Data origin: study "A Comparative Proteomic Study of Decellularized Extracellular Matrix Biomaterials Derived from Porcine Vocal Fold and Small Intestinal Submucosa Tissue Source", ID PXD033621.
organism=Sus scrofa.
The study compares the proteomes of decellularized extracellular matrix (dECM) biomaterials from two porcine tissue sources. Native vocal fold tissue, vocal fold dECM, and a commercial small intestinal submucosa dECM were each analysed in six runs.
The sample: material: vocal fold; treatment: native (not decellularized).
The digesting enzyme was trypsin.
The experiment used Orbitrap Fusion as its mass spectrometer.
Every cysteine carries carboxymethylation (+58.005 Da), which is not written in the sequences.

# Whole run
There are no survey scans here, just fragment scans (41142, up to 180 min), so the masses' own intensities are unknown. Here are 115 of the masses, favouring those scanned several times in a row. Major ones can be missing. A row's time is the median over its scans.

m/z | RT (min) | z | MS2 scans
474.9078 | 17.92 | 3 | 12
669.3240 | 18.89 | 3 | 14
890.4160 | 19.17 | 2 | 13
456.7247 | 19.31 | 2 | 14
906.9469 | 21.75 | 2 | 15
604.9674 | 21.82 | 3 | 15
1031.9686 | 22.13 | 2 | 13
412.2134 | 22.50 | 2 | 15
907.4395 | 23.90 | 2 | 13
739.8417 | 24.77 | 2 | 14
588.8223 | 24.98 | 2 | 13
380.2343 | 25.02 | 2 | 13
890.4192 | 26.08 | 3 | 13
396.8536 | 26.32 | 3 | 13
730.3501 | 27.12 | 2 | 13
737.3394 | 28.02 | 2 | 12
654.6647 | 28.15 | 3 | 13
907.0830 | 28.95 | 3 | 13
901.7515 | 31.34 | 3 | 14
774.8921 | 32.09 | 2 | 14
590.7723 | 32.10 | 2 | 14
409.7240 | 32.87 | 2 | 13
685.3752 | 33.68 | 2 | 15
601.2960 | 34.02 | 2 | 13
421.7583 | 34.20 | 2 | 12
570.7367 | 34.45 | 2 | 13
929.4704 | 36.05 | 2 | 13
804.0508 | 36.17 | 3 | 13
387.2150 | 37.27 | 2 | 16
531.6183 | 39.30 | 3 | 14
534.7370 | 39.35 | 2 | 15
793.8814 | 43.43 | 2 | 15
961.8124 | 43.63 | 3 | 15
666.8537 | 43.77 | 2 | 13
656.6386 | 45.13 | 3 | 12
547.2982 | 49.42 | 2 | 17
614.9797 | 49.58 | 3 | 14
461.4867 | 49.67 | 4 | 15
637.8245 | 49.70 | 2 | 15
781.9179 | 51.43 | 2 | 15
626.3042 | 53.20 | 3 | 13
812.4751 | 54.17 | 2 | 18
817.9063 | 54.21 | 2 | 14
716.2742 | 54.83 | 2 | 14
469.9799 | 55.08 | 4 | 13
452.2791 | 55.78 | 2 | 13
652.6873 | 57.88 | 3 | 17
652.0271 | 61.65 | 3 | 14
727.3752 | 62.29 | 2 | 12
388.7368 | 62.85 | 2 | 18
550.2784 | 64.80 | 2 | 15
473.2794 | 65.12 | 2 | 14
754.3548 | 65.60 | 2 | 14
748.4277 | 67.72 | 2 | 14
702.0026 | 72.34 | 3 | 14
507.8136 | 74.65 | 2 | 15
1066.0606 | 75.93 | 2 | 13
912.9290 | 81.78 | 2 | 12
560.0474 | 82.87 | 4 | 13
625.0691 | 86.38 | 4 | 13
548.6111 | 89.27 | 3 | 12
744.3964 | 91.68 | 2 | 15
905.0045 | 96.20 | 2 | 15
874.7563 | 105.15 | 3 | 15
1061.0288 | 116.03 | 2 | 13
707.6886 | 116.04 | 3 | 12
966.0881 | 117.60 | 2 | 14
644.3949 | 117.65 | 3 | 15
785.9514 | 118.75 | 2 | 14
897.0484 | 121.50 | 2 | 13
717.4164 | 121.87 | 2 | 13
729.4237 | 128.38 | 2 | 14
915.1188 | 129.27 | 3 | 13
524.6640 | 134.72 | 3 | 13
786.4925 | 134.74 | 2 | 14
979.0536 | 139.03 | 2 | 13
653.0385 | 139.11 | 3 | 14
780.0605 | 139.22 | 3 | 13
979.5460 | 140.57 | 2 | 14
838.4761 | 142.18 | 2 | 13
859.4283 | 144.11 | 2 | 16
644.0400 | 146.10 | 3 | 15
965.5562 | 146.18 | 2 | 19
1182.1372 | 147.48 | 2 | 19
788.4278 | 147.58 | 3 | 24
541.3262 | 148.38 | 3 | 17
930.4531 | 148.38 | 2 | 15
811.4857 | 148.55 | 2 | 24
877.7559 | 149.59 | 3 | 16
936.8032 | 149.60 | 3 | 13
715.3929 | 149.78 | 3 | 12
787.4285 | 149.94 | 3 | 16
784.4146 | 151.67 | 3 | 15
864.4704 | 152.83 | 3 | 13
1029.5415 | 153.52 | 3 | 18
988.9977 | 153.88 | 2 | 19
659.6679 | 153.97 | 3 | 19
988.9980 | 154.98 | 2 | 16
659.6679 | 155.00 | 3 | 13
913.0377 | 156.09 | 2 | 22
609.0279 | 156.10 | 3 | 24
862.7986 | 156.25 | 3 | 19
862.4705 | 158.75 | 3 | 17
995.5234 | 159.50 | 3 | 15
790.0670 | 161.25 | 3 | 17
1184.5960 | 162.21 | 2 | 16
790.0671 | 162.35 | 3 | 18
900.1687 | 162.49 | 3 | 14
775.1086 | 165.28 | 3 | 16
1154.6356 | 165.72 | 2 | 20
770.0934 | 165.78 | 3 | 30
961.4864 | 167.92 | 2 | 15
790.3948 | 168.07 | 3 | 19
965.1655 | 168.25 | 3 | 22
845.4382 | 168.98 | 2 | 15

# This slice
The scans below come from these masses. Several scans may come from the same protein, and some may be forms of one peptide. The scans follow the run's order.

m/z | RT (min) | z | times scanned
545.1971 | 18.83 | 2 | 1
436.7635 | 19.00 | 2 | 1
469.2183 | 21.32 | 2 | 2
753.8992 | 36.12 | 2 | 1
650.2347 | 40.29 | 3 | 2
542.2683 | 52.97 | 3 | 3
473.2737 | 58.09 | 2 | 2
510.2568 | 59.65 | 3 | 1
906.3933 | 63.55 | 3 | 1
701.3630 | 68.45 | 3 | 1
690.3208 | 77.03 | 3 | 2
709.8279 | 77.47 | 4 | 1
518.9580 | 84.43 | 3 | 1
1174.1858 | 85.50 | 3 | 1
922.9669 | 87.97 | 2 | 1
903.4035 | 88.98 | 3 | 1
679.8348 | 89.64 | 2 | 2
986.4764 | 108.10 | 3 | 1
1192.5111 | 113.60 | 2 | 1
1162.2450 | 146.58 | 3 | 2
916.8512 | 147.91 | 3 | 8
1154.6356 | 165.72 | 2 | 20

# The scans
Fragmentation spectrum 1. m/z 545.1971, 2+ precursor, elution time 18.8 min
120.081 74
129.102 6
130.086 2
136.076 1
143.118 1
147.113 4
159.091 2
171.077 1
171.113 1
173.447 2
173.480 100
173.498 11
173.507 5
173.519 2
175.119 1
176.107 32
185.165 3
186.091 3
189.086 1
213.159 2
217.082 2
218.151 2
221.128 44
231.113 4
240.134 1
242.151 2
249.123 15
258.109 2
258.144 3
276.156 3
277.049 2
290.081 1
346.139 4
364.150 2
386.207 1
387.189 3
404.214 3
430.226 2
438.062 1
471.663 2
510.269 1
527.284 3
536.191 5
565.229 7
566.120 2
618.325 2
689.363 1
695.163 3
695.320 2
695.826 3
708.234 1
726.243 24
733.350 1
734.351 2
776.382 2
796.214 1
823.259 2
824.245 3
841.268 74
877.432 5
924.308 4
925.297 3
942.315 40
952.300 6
Sequence: FTDCCQEK
Confidence: very high, 99%
Source protein: Vitamin D-binding protein (GC, A0A8D0T3D6)
Identified fragments: 120.081 -> Imm-F, 129.102 -> y1-H2O, 130.086 -> y1-NH3, 147.113 -> y1, 189.086 -> int TD-CO, 217.082 -> int TD, 221.128 -> a2, 231.113 -> b2-H2O, 249.123 -> b2, 258.109 -> int QE, 258.144 -> y2-H2O, 276.156 -> y2, 277.049 -> int DC, 290.081 -> int CQ, 346.139 -> b3-H2O, 364.150 -> b3, 386.207 -> y3-H2O, 387.189 -> y3-NH3, 404.214 -> y3, 438.062 -> int DCC, 471.663 -> y7++, 536.191 -> parent-H2O++, 565.229 -> y4, 566.120 -> int DCCQ, 708.234 -> y5-H2O, 726.243 -> y5, 823.259 -> y6-H2O, 824.245 -> y6-NH3, 841.268 -> y6, 924.308 -> y7-H2O, 925.297 -> y7-NH3, 942.315 -> y7

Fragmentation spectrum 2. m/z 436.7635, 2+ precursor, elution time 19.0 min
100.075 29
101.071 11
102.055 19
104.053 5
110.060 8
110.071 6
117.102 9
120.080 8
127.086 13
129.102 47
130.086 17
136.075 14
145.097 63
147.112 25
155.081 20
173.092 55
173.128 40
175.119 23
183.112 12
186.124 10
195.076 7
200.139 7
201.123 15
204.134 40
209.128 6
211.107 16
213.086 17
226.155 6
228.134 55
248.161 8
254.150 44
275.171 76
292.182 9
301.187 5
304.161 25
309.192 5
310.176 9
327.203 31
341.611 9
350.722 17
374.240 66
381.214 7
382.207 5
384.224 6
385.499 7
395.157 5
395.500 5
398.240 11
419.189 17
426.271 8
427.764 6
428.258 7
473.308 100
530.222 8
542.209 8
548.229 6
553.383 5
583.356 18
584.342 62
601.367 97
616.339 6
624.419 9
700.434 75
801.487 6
Sequence: ATVQVVAGK
Confidence: very high, 99%
Source protein: Thiol proteinase inhibitor (KNG1, A0A8D1R1V5)
Identified fragments: 101.071 -> Imm-Q, 129.102 -> y1-H2O, 130.086 -> y1-NH3, 145.097 -> a2, 147.112 -> y1, 155.081 -> b2-H2O, 173.092 -> b2, 173.128 -> int TV-CO, 183.112 -> int TV-H2O, 186.124 -> y2-H2O, 200.139 -> int VQ-CO, 201.123 -> int TV, 204.134 -> y2, 228.134 -> int VQ, 254.150 -> b3-H2O, 275.171 -> y3, 301.187 -> y6++, 327.203 -> int VQV, 350.722 -> y7++, 374.240 -> y4, 382.207 -> b4-H2O, 398.240 -> int QVVA, 426.271 -> int VQVV, 473.308 -> y5, 584.342 -> y6-NH3, 601.367 -> y6, 700.434 -> y7, 801.487 -> y8

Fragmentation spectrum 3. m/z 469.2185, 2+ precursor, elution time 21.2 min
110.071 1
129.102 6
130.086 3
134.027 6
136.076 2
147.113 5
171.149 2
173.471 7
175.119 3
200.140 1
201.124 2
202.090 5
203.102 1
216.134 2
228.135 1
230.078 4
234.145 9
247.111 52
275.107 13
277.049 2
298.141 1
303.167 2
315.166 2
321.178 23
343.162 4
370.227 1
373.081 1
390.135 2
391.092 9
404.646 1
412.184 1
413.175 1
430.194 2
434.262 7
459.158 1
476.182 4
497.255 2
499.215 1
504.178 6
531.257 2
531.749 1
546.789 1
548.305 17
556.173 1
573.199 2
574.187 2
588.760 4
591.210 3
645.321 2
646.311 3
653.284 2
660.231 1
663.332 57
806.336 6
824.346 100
Sequence: ICDNLSSK
Confidence: high, 95%
Lower-ranked matches: LCDNLSSK - very low, 5%
Source protein: Vitamin D-binding protein (GC, A0A8D0T3D6)
Identified fragments, assuming the first: 129.102 -> y1-H2O, 130.086 -> y1-NH3, 147.113 -> y1, 200.140 -> int NL-CO, 201.124 -> int LS, 216.134 -> y2-H2O, 228.135 -> int NL, 230.078 -> int DN, 234.145 -> y2, 247.111 -> a2, 275.107 -> b2, 277.049 -> int CD, 303.167 -> y3-H2O, 315.166 -> int NLS, 321.178 -> y3, 343.162 -> int DNL, 390.135 -> b3, 391.092 -> int CDN, 430.194 -> int DNLS, 434.262 -> y4, 476.182 -> a4, 504.178 -> b4, 548.305 -> y5, 645.321 -> y6-H2O, 646.311 -> y6-NH3, 663.332 -> y6, 806.336 -> y7-H2O, 824.346 -> y7

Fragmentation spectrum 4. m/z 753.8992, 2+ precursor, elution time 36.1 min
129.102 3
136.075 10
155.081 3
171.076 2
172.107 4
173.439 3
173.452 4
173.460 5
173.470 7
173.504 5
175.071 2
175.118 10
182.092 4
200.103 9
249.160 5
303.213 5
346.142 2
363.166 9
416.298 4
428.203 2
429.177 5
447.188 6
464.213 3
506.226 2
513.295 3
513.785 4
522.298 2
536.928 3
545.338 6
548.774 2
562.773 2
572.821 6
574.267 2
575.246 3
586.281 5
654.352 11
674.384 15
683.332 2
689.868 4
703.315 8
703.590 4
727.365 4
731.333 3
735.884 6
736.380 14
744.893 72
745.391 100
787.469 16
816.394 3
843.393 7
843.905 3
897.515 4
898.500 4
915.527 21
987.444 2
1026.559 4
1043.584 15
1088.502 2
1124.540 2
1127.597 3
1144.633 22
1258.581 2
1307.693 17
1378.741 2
Sequence: QAYTQQIEELKR
Confidence: very high, 99%
Source protein: Myosin-2 (MYH2, Q9TV63)
Identified fragments: 136.075 -> Imm-Y, 172.107 -> a2, 175.118 -> y1, 182.092 -> b2-H2O, 200.103 -> b2, 303.213 -> y2, 346.142 -> b3-NH3, 363.166 -> b3, 416.298 -> y3, 447.188 -> b4-NH3, 464.213 -> b4, 513.295 -> y8-H2O++, 513.785 -> y8-NH3++, 522.298 -> y8++, 545.338 -> y4, 572.821 -> y9++, 574.267 -> b5-H2O, 575.246 -> b5-NH3, 654.352 -> y10++, 674.384 -> y5, 689.868 -> y11++, 744.893 -> parent-H2O++, 745.391 -> parent-NH3++, 787.469 -> y6, 816.394 -> b7-NH3, 897.515 -> y7-H2O, 898.500 -> y7-NH3, 915.527 -> y7, 1026.559 -> y8-NH3, 1043.584 -> y8, 1127.597 -> y9-NH3, 1144.633 -> y9, 1307.693 -> y10, 1378.741 -> y11

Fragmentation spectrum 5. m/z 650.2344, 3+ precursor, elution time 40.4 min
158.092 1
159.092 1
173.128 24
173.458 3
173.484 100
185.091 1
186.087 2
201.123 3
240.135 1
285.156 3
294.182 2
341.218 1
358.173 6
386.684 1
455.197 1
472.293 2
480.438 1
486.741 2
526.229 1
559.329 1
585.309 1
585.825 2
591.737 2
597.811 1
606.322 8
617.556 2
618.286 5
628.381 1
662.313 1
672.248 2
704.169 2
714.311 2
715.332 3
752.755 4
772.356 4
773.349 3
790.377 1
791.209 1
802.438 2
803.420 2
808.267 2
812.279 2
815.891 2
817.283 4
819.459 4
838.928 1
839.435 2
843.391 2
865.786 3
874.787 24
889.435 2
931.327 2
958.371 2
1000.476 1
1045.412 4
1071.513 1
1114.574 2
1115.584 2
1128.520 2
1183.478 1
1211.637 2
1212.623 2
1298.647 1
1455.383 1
Sequence: SLDECCHSEDSTACFK
Confidence: very high, 99%
Source protein: Vitamin D-binding protein (GC, A0A8D0T3D6)
Identified fragments: 173.128 -> a2, 201.123 -> b2, 294.182 -> y2, 455.197 -> y3, 526.229 -> y4, 591.737 -> y10++, 672.248 -> y11++, 714.311 -> y6, 752.755 -> y12++, 808.267 -> y13-H2O++, 817.283 -> y13++, 865.786 -> y14-H2O++, 874.787 -> y14++, 931.327 -> y15++, 958.371 -> y8, 1045.412 -> y9

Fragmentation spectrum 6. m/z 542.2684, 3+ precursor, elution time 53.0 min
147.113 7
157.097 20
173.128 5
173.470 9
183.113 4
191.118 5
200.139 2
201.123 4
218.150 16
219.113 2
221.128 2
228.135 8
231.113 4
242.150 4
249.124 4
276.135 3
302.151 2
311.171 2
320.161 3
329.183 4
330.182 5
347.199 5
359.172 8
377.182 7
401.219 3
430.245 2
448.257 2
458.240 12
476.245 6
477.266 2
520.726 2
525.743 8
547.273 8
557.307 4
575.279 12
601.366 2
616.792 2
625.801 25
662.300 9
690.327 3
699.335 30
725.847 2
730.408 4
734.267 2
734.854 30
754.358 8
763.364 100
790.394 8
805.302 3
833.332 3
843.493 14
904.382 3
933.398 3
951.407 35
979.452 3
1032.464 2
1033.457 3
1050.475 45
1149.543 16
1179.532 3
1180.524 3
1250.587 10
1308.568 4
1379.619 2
Sequence: VGAFTVVCKDAEEAK
Confidence: very high, 99%
Source protein: Aspartate aminotransferase, mitochondrial (GOT2, P00506)
Identified fragments: 147.113 -> y1, 157.097 -> b2, 191.118 -> int AF-CO, 200.139 -> a3, 201.123 -> y2-NH3, 218.150 -> y2, 219.113 -> int AF, 221.128 -> int FT-CO, 228.135 -> b3, 231.113 -> int FT-H2O, 249.124 -> int FT, 276.135 -> int GAF, 302.151 -> int AFT-H2O, 320.161 -> int AFT, 329.183 -> y3-H2O, 377.182 -> int GAFT, 458.240 -> b5-H2O, 525.743 -> y9++, 547.273 -> y5, 557.307 -> b6-H2O, 575.279 -> b11++, 616.792 -> y11-H2O++, 625.801 -> y11++, 662.300 -> y6, 690.327 -> y12-H2O++, 699.335 -> y12++, 725.847 -> y13-H2O++, 734.854 -> y13++, 754.358 -> y14-H2O++, 763.364 -> y14++, 790.394 -> y7, 933.398 -> y8-H2O, 951.407 -> y8, 1032.464 -> y9-H2O, 1033.457 -> y9-NH3, 1050.475 -> y9, 1250.587 -> y11

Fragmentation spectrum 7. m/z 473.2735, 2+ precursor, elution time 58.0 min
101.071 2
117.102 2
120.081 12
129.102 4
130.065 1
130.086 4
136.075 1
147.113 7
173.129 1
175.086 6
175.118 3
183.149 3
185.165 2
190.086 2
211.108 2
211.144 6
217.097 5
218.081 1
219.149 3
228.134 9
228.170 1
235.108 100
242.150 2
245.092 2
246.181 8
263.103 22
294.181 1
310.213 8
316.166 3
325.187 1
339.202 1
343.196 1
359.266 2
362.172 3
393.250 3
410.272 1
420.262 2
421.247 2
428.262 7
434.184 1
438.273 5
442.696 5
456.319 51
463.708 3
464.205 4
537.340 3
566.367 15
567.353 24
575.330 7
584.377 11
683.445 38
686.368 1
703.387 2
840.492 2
Sequence: DFVQPLVK
Confidence: very high, 99%
Source protein: Thiol proteinase inhibitor (KNG1, A0A8D1R1V5)
Identified fragments: 101.071 -> Imm-Q, 120.081 -> Imm-F, 129.102 -> y1-H2O, 130.086 -> y1-NH3, 147.113 -> y1, 183.149 -> int PL-CO, 211.144 -> int PL, 228.134 -> int VQ, 228.170 -> y2-H2O, 235.108 -> a2, 245.092 -> b2-H2O, 246.181 -> y2, 263.103 -> b2, 310.213 -> int PLV, 325.187 -> int VQP, 339.202 -> int QPL, 359.266 -> y3, 362.172 -> b3, 438.273 -> int VQPL, 456.319 -> y4, 567.353 -> y5-NH3, 584.377 -> y5, 683.445 -> y6

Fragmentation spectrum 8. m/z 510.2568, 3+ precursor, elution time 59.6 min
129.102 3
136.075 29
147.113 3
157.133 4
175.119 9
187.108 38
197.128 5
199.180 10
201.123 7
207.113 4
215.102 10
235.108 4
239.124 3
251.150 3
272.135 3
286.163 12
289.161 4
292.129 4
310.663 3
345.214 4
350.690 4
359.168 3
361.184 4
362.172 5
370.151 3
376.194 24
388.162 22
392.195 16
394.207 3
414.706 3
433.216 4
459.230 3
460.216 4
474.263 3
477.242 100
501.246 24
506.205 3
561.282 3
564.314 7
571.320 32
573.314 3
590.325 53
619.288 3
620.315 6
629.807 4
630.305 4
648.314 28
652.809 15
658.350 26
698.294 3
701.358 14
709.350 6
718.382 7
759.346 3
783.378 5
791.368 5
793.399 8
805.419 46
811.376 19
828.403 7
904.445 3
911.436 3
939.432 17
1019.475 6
Sequence: SYHIFYQITSNR
Confidence: very high, 99%
Source protein: Myosin-2 (MYH2, Q9TV63)
Identified fragments: 136.075 -> Imm-Y, 175.119 -> y1, 239.124 -> y4++, 251.150 -> int HI, 272.135 -> y2-NH3, 289.161 -> y2, 292.129 -> int YQ, 350.690 -> y6-H2O++, 359.168 -> y3-NH3, 370.151 -> b3-H2O, 376.194 -> y3, 388.162 -> b3, 459.230 -> y4-H2O, 460.216 -> y4-NH3, 477.242 -> y4, 501.246 -> b4, 561.282 -> int YHIF, 590.325 -> y5, 620.315 -> a5, 630.305 -> b5-H2O, 648.314 -> b5, 701.358 -> y6-NH3, 718.382 -> y6, 783.378 -> a6, 811.376 -> b6, 911.436 -> a7, 939.432 -> b7

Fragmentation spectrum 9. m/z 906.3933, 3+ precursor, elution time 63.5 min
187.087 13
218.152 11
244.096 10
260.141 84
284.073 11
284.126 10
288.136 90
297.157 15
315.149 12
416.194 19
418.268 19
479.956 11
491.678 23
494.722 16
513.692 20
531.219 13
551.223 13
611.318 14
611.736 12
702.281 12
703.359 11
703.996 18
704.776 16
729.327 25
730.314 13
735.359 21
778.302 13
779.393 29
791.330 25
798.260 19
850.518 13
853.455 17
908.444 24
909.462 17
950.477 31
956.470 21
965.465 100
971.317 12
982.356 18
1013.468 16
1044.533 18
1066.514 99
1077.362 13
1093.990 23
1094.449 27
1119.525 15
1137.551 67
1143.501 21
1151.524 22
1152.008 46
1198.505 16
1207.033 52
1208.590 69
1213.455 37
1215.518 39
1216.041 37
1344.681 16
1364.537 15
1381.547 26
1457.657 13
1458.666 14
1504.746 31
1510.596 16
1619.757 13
Sequence: TWQDCDYKDPAQAATGECTVTVAK
Confidence: very high, 99%
Source protein: Thiol proteinase inhibitor (KNG1, A0A8D1R1V5)
Identified fragments: 218.152 -> y2, 244.096 -> int QD, 260.141 -> a2, 284.126 -> int DPA, 288.136 -> b2, 297.157 -> int PAQ, 315.149 -> int WQ, 416.194 -> b3, 418.268 -> y4, 531.219 -> b4, 779.393 -> y7, 908.444 -> y8, 965.465 -> y9, 1013.468 -> y19++, 1066.514 -> y10, 1093.990 -> y20++, 1137.551 -> y11, 1207.033 -> y22-NH3++, 1208.590 -> y12, 1213.455 -> b9, 1215.518 -> y22++, 1381.547 -> b11, 1504.746 -> y15, 1619.757 -> y16

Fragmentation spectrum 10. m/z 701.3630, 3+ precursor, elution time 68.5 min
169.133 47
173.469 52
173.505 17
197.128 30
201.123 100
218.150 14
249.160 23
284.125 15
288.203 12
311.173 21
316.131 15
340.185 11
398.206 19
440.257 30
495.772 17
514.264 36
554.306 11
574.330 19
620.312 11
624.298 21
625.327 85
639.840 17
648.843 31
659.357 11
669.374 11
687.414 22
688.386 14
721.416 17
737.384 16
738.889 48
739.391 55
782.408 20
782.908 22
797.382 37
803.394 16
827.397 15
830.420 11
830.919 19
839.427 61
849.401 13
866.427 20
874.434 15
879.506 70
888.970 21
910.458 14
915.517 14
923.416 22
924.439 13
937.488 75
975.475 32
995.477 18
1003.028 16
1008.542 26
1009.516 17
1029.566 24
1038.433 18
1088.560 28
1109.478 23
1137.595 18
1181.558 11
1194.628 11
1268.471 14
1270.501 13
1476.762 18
Sequence: DIPVNSPELEEPLNHSIAK
Confidence: very high, 99%
Source protein: Thiol proteinase inhibitor (KNG1, A0A8D1R1V5)
Identified fragments: 201.123 -> a2, 218.150 -> y2, 311.173 -> int PVN, 340.185 -> int PEL, 398.206 -> int PVNS, 440.257 -> y8++, 495.772 -> y9-H2O++, 624.298 -> int PVNSPE, 625.327 -> y17+++, 669.374 -> y6, 738.889 -> y13++, 739.391 -> y13++ M+1, 782.408 -> y14++, 782.908 -> y14++ M+1, 830.420 -> y15-H2O++, 830.919 -> y15-NH3++, 839.427 -> y15++, 879.506 -> y8, 888.970 -> y16++, 937.488 -> y17++, 1008.542 -> y9, 1137.595 -> y10, 1476.762 -> y13

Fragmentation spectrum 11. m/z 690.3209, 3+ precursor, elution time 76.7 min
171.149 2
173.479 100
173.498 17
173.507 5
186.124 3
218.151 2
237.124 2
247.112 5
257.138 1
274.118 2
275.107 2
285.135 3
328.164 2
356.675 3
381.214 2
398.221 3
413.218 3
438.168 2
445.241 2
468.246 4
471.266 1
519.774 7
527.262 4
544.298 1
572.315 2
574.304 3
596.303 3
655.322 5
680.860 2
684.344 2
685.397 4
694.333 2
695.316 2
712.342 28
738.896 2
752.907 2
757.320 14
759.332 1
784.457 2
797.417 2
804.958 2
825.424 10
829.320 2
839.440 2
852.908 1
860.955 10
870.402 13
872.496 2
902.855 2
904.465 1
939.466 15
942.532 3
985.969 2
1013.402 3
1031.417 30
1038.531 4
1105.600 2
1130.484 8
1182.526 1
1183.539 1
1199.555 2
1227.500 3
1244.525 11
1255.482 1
Sequence: HFIEQGINVCLCQSYAK
Confidence: very high, 99%
Source protein: Aspartate aminotransferase, mitochondrial (GOT2, P00506)
Identified fragments: 218.151 -> y2, 257.138 -> a2, 285.135 -> b2, 328.164 -> b5++, 356.675 -> b6++, 381.214 -> y3, 398.221 -> b3, 413.218 -> b7++, 468.246 -> y4, 519.774 -> b9++, 527.262 -> b4, 596.303 -> y5, 655.322 -> b5, 684.344 -> a6, 694.333 -> b6-H2O, 695.316 -> b6-NH3, 712.342 -> b6, 757.320 -> y6, 825.424 -> b7, 870.402 -> y7, 939.466 -> b8, 1013.402 -> y8-H2O, 1031.417 -> y8, 1038.531 -> b9, 1130.484 -> y9, 1182.526 -> b10-NH3, 1183.539 -> b10-NH3 M+1, 1199.555 -> b10, 1227.500 -> y10-NH3, 1244.525 -> y10
Probably co-isolated: CLYASVLTAQPR (2+), giving 275.107 -> b2, 438.168 -> b3, 471.266 -> y4, 572.315 -> y5, 685.397 -> y6, 942.532 -> y9, 1105.600 -> y10

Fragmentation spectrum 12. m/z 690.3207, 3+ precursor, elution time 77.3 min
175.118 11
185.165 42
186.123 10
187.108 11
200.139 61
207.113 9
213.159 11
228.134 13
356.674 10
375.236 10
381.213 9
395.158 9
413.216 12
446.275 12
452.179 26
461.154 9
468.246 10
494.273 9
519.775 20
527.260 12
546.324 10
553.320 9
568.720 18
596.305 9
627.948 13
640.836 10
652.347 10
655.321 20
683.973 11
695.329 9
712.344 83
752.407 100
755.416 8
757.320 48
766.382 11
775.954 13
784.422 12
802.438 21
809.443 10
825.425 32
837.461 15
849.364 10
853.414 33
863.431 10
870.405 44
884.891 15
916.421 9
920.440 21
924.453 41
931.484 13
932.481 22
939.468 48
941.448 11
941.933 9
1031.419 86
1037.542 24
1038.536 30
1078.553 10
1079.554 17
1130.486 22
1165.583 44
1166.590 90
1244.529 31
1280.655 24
Same precursor as scan 11. Recurring here: that scan's y3, y4, y5, y6, y7, y8, y9 and y10.
Sequence: HFIEQGINVCLCQSYAK
Confidence: very high, 99%
Source protein: Aspartate aminotransferase, mitochondrial (GOT2, P00506)
Identified fragments: 200.139 -> y2-H2O, 356.674 -> b6++, 381.213 -> y3, 413.216 -> b7++, 468.246 -> y4, 519.775 -> b9++, 527.260 -> b4, 596.305 -> y5, 655.321 -> b5, 712.344 -> b6, 757.320 -> y6, 825.425 -> b7, 870.405 -> y7, 939.468 -> b8, 1031.419 -> y8, 1038.536 -> b9, 1130.486 -> y9, 1244.529 -> y10

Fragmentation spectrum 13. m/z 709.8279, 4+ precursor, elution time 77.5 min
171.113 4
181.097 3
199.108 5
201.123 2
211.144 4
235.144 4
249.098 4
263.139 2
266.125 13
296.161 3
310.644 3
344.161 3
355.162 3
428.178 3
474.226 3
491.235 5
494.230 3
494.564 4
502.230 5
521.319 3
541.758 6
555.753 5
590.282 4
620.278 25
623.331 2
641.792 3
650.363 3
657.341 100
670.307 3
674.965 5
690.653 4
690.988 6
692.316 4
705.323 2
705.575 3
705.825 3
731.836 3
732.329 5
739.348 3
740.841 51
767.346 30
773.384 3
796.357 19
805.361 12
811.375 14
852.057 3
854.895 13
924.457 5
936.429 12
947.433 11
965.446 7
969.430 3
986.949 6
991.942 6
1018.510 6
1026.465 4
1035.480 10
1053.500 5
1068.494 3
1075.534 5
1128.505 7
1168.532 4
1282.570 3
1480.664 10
Sequence: HQPQEFPTYVEPTNDEICEAFRK
Confidence: very high, 99%
Source protein: Vitamin D-binding protein (GC, A0A8D0T3D6)
Identified fragments: 171.113 -> int PT-CO, 181.097 -> int PT-H2O, 199.108 -> int PT, 235.144 -> int YV-CO, 249.098 -> b2-NH3, 263.139 -> int YV, 266.125 -> b2, 310.644 -> b5++, 355.162 -> int PQE, 428.178 -> int PTND, 474.226 -> b8-H2O++, 491.235 -> b4, 494.230 -> y12+++, 494.564 -> y12+++ M+1, 502.230 -> int PQEF, 521.319 -> y4, 555.753 -> b9-H2O++, 590.282 -> int PTYVE, 620.278 -> b5, 641.792 -> y10++, 650.363 -> y5, 670.307 -> b11-NH3++, 690.653 -> y17+++, 690.988 -> y17+++ M+1, 692.316 -> y11++, 705.323 -> parent-H2O++++, 705.575 -> parent-NH3++++, 705.825 -> parent-NH3++++ M+1, 731.836 -> y12-H2O++, 732.329 -> y12-NH3++, 739.348 -> a6, 740.841 -> y12++, 767.346 -> b6, 796.357 -> y13-H2O++, 805.361 -> y13++, 811.375 -> y6, 854.895 -> y14++, 924.457 -> y7, 936.429 -> y15++, 947.433 -> b8-H2O, 965.446 -> b8, 986.949 -> y16++, 1026.465 -> y17-H2O++, 1035.480 -> y17++, 1053.500 -> y8, 1128.505 -> b9, 1168.532 -> y9, 1282.570 -> y10, 1480.664 -> y12

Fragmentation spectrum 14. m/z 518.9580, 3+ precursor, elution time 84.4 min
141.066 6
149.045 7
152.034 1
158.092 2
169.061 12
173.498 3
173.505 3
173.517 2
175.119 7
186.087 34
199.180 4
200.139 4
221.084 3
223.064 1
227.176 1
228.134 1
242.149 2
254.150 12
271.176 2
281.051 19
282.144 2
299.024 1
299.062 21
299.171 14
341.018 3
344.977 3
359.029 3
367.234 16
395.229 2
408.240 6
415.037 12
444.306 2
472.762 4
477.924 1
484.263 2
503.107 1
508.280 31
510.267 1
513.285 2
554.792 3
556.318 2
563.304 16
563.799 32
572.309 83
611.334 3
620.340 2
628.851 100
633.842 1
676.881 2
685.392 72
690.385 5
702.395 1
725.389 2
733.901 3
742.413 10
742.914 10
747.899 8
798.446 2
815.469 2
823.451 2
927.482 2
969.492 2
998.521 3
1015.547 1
Sequence: no reliable match

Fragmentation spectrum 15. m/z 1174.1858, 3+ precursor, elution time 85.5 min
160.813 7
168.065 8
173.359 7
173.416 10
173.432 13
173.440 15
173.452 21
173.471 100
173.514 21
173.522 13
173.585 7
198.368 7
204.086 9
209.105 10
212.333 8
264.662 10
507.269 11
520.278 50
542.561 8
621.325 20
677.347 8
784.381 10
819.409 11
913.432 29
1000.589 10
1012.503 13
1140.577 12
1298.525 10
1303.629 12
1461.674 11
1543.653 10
Sequence: AHIANPSGASTECFVTDNADGTYQVEYTPFEK
Confidence: high, 90%
Source protein: Filamin-B isoform 2 (A0A480YXA1)
Identified fragments: 209.105 -> b2, 507.269 -> b5, 520.278 -> y4, 621.325 -> y5, 784.381 -> y6, 819.409 -> b9, 913.432 -> y7, 1012.503 -> y8, 1140.577 -> y9, 1303.629 -> y10, 1461.674 -> y12

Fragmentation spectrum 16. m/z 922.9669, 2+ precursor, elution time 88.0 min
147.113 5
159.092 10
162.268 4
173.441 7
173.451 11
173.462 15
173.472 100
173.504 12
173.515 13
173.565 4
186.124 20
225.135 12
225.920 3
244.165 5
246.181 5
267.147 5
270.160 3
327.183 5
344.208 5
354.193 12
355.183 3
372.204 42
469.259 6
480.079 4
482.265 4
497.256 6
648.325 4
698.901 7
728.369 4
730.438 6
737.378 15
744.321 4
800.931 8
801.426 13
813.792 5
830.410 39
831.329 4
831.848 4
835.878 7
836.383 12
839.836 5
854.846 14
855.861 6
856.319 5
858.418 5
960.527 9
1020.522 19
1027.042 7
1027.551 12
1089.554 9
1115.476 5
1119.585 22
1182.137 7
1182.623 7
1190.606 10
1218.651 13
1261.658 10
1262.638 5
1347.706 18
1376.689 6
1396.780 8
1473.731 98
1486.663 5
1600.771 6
Sequence: GKWPDATETELEELVK
Confidence: very high, 99%
Source protein: Vitamin D-binding protein (GC, A0A8D0T3D6)
Identified fragments: 147.113 -> y1, 159.092 -> Imm-W, 186.124 -> b2, 246.181 -> y2, 344.208 -> a3, 354.193 -> b3-H2O, 355.183 -> b3-NH3, 372.204 -> b3, 469.259 -> b4, 728.369 -> y13-H2O++, 730.438 -> y6, 737.378 -> y13++, 830.410 -> y14++, 960.527 -> y8, 1089.554 -> y9, 1190.606 -> y10, 1261.658 -> y11, 1376.689 -> y12, 1473.731 -> y13, 1486.663 -> b13

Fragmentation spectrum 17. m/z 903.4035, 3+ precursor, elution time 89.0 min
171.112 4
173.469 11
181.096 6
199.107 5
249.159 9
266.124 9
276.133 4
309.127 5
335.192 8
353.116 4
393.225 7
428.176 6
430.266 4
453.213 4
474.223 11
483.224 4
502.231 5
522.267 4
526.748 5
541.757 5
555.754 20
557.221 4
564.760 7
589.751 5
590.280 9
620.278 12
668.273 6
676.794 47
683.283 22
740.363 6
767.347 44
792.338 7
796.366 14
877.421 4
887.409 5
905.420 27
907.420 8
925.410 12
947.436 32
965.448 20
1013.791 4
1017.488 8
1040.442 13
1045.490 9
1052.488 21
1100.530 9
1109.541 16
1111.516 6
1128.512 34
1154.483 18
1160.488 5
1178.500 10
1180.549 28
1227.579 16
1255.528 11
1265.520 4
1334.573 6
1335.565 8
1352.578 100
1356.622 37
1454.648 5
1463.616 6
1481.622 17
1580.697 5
Relative to scan 13, the neutral mass is about 128.09 Da lighter. Shared peaks include scan 13's b2, b5, b6, b8 and b9. Moved by the same mass: that scan's y4 to 393.225 (y3 here), y5 to 522.267 (y4 here), y6 to 683.283 (y5 here), y7 to 796.366 (y6 here), y8 to 925.410 (y7 here).
Sequence: HQPQEFPTYVEPTNDEICEAFR
Confidence: very high, 99%
Source protein: Vitamin D-binding protein (GC, A0A8D0T3D6)
Identified fragments: 171.112 -> int PT-CO, 181.096 -> int PT-H2O, 199.107 -> int PT, 266.124 -> b2, 393.225 -> y3, 428.176 -> int PTND, 474.223 -> b8-H2O++, 483.224 -> b8++, 502.231 -> int PQEF, 522.267 -> y4, 555.754 -> b9-H2O++, 557.221 -> int PTNDE, 564.760 -> b9++, 590.280 -> int PTYVE, 620.278 -> b5, 668.273 -> y11-NH3++, 676.794 -> y11++, 683.283 -> y5, 767.347 -> b6, 796.366 -> y6, 925.410 -> y7, 947.436 -> b8-H2O, 965.448 -> b8, 1040.442 -> y8, 1128.512 -> b9, 1154.483 -> y9, 1227.579 -> b10, 1255.528 -> y10, 1334.573 -> y11-H2O, 1335.565 -> y11-NH3, 1352.578 -> y11, 1356.622 -> b11, 1463.616 -> y12-H2O, 1481.622 -> y12, 1580.697 -> y13

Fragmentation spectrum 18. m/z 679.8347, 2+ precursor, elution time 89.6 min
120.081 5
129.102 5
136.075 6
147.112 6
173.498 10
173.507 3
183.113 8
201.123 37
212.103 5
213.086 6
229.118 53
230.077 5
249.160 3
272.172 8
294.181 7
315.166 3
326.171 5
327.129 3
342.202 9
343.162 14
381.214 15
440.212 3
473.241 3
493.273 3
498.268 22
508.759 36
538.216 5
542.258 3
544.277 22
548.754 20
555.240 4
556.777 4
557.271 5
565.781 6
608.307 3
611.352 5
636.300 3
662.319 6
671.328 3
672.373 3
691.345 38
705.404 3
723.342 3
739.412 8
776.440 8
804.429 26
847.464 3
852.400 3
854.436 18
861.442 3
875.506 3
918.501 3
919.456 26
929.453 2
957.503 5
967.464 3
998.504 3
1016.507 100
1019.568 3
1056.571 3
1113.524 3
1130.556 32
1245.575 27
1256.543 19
Sequence: IDNPDIFYSFK
Confidence: very high, 99%
Source protein: Thiol proteinase inhibitor (KNG1, A0A8D1R1V5)
Identified fragments: 120.081 -> Imm-F, 129.102 -> y1-H2O, 136.075 -> Imm-Y, 147.112 -> y1, 201.123 -> a2, 212.103 -> int NP, 213.086 -> int PD, 229.118 -> b2, 230.077 -> int DN, 294.181 -> y2, 315.166 -> a3, 326.171 -> int PDI, 327.129 -> int DNP, 343.162 -> b3, 381.214 -> y3, 440.212 -> b4, 473.241 -> int PDIF, 508.759 -> y8++, 538.216 -> b5-NH3, 544.277 -> y4, 555.240 -> b5, 556.777 -> y9-H2O++, 557.271 -> y9-NH3++, 565.781 -> y9++, 636.300 -> int PDIFY, 671.328 -> parent-NH3++, 691.345 -> y5, 804.429 -> y6, 919.456 -> y7, 998.504 -> y8-H2O, 1016.507 -> y8, 1113.524 -> y9-NH3, 1130.556 -> y9, 1245.575 -> y10

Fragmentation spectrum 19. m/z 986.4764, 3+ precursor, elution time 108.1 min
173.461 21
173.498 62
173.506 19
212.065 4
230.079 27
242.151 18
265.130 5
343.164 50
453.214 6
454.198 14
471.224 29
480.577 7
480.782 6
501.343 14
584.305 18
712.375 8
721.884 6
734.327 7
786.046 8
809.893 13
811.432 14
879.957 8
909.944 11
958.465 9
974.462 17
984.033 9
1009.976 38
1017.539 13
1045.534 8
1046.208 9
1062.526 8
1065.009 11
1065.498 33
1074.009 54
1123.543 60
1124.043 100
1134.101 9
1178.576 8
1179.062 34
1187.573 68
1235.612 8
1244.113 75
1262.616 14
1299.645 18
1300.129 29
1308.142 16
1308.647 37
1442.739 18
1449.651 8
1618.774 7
Sequence: NDLQLQVQAEAEGLADAEERCDQLIK
Confidence: very high, 99%
Source protein: Myosin-2 (MYH2, Q9TV63)
Identified fragments: 212.065 -> b2-H2O, 230.079 -> b2, 242.151 -> int LQ, 343.164 -> b3, 453.214 -> b4-H2O, 454.198 -> b4-NH3, 471.224 -> b4, 501.343 -> y4, 584.305 -> b5, 712.375 -> b6, 809.893 -> y14++, 811.432 -> b7, 909.944 -> y16++, 974.462 -> y17++, 1009.976 -> y18++, 1062.526 -> y8, 1065.009 -> y19-H2O++, 1065.498 -> y19-NH3++, 1074.009 -> y19++, 1123.543 -> y20++, 1124.043 -> y20++ M+1, 1178.576 -> y21-H2O++, 1179.062 -> y21-NH3++, 1187.573 -> y21++, 1235.612 -> y22-NH3++, 1244.113 -> y22++, 1262.616 -> y10, 1299.645 -> y23-NH3++, 1308.142 -> y23++, 1308.647 -> y23++ M+1, 1618.774 -> y14

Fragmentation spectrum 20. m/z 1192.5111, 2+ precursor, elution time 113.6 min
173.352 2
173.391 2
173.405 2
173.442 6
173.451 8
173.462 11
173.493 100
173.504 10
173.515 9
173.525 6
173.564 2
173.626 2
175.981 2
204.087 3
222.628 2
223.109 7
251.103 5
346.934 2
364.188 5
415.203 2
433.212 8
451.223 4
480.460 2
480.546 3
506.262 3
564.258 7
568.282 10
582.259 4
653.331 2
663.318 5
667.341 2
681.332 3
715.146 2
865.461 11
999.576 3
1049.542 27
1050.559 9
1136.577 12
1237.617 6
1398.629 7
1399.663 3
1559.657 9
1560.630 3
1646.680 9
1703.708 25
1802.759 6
Sequence: SYLSMVGSCCTSPSPTVCFLK
Confidence: very high, 99%
Source protein: Vitamin D-binding protein (GC, A0A8D0T3D6)
Identified fragments: 223.109 -> a2, 251.103 -> b2, 364.188 -> b3, 433.212 -> b4-H2O, 451.223 -> b4, 564.258 -> b5-H2O, 568.282 -> y4, 582.259 -> b5, 653.331 -> a6, 663.318 -> b6-H2O, 667.341 -> y5, 681.332 -> b6, 865.461 -> y7, 1049.542 -> y9, 1136.577 -> y10, 1237.617 -> y11, 1398.629 -> y12, 1559.657 -> y13, 1646.680 -> y14, 1703.708 -> y15, 1802.759 -> y16

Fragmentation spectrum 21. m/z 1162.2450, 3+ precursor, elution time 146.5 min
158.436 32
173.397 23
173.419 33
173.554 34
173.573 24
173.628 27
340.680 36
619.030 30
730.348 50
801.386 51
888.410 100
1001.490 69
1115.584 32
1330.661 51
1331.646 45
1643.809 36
Sequence: IVTGQAQDLGDTTTLEDPSVISEILSAYQEYK
Confidence: low, 60%
Source protein: Acetyl-coenzyme A synthetase (A0A480WRN0), if the peptide is right
Identified fragments: 730.348 -> y5, 801.386 -> y6, 888.410 -> y7, 1001.490 -> y8, 1330.661 -> y11, 1643.809 -> b16

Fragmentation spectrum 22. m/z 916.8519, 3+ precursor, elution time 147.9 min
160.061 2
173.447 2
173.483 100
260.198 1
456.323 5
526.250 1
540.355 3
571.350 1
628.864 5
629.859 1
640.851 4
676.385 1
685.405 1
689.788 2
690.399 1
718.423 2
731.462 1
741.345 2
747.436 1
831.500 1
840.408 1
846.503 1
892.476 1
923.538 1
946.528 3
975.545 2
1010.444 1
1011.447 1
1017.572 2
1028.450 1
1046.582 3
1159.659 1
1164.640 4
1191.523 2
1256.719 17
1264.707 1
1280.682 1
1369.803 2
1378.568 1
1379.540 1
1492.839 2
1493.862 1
Sequence: LAQKVPTANLEDVLPLAEDVATILSK
Confidence: high, 90%
Source protein: Vitamin D-binding protein (GC, A0A8D0T3D6)
Identified fragments: 540.355 -> b5, 628.864 -> y12++, 640.851 -> b12++, 685.405 -> y13++, 846.503 -> y8, 923.538 -> b9, 975.545 -> y9, 1046.582 -> y10, 1159.659 -> y11, 1256.719 -> y12, 1280.682 -> b12, 1369.803 -> y13, 1492.839 -> b14

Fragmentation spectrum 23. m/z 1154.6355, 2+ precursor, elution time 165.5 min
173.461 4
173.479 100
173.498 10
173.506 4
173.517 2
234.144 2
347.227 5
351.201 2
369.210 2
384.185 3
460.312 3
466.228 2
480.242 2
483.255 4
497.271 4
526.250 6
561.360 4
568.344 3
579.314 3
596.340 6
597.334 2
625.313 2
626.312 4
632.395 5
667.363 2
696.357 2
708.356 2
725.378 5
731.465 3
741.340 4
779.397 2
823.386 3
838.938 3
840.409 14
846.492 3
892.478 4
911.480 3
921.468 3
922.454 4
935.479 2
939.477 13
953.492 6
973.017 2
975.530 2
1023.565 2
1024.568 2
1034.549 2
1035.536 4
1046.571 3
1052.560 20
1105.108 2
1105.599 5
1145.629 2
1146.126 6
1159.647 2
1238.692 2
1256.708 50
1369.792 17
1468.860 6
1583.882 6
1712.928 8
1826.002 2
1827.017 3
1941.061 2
Against scan 22, this peptide measures about 440.28 Da lighter. Shared peaks include that scan's y8, y9, y10, y11, y12 and y13. Shifted by that mass: scan 22's b9 to 483.255 (b5 here), b12 to 840.409 (b8 here), b14 to 1052.560 (b10 here).
Sequence: VPTANLEDVLPLAEDVATILSK
Confidence: very high, 99%
Source protein: Vitamin D-binding protein (GC, A0A8D0T3D6)
Identified fragments: 234.144 -> y2, 347.227 -> y3, 351.201 -> b4-H2O, 369.210 -> b4, 384.185 -> int PTAN, 460.312 -> y4, 466.228 -> b5-NH3, 483.255 -> b5, 497.271 -> int PTANL, 526.250 -> int PLAED, 561.360 -> y5, 568.344 -> a6, 579.314 -> b6-NH3, 596.340 -> b6, 625.313 -> int PLAEDV, 626.312 -> int PTANLE, 632.395 -> y6, 708.356 -> b7-NH3, 725.378 -> b7, 731.465 -> y7, 823.386 -> b8-NH3, 840.409 -> b8, 846.492 -> y8, 911.480 -> a9, 921.468 -> b9-H2O, 922.454 -> b9-NH3, 939.477 -> b9, 975.530 -> y9, 1024.568 -> a10, 1034.549 -> b10-H2O, 1035.536 -> b10-NH3, 1046.571 -> y10, 1052.560 -> b10, 1105.108 -> y21++, 1145.629 -> parent-H2O++, 1146.126 -> parent-NH3++, 1159.647 -> y11, 1238.692 -> y12-H2O, 1256.708 -> y12, 1369.792 -> y13, 1468.860 -> y14, 1583.882 -> y15, 1712.928 -> y16, 1826.002 -> y17, 1827.017 -> y17 M+1

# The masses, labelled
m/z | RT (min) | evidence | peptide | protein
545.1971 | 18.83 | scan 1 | FTDCCQEK | Vitamin D-binding protein (A0A8D0T3D6)
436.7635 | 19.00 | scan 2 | ATVQVVAGK | KNG1
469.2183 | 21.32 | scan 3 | ICDNLSSK | Vitamin D-binding protein (A0A8D0T3D6)
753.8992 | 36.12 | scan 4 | QAYTQQIEELKR | MYH2
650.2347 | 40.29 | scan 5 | SLDECCHSEDSTACFK | Vitamin D-binding protein (A0A8D0T3D6)
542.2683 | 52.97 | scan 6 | VGAFTVVCKDAEEAK | GOT2
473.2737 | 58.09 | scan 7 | DFVQPLVK | KNG1
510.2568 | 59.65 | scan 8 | SYHIFYQITSNR | MYH2
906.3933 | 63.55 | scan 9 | TWQDCDYKDPAQAATGECTVTVAK | KNG1
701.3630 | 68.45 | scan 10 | DIPVNSPELEEPLNHSIAK | KNG1
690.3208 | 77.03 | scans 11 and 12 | HFIEQGINVCLCQSYAK | GOT2
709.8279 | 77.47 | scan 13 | HQPQEFPTYVEPTNDEICEAFRK | Vitamin D-binding protein (A0A8D0T3D6)
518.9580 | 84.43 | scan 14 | no label | -
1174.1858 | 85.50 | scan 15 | AHIANPSGASTECFVTDNADGTYQVEYTPFEK | Filamin-B isoform 2 (A0A480YXA1)
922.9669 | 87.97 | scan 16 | GKWPDATETELEELVK | Vitamin D-binding protein (A0A8D0T3D6)
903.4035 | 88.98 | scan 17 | HQPQEFPTYVEPTNDEICEAFR | Vitamin D-binding protein (A0A8D0T3D6)
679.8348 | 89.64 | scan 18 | IDNPDIFYSFK | KNG1
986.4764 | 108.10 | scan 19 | NDLQLQVQAEAEGLADAEERCDQLIK | MYH2
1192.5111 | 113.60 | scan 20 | SYLSMVGSCCTSPSPTVCFLK | Vitamin D-binding protein (A0A8D0T3D6)
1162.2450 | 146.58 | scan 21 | IVTGQAQDLGDTTTLEDPSVISEILSAYQEYK (uncertain) | Acetyl-coenzyme A synthetase (A0A480WRN0), if the peptide is right
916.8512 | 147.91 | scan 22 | LAQKVPTANLEDVLPLAEDVATILSK | Vitamin D-binding protein (A0A8D0T3D6)
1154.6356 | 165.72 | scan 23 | VPTANLEDVLPLAEDVATILSK | Vitamin D-binding protein (A0A8D0T3D6)

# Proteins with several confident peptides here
- Scans 1, 3, 5, 13, 16, 17, 20, 22 and 23: 9 peptides of Vitamin D-binding protein (GC, A0A8D0T3D6). These scans cover residues 140-162, 193-213, 251-276, 297-304, 308-315, 383-398 and 440-455 of its 485 residues.
- Scans 2, 7, 9, 10 and 18: 5 peptides of Thiol proteinase inhibitor (KNG1, A0A8D1R1V5). These scans cover residues 65-75, 90-113, 255-262, 270-288 and 307-315 of its 632 residues.
- Scans 4, 8 and 19: 3 peptides of Myosin-2 (MYH2, Q9TV63). These scans cover residues 285-296, 889-914 and 1310-1321 of its 1939 residues.
- Scans 6, 11 and 12: 2 peptides of Aspartate aminotransferase, mitochondrial (GOT2, P00506). These scans cover residues 263-279 and 288-302 of its 430 residues.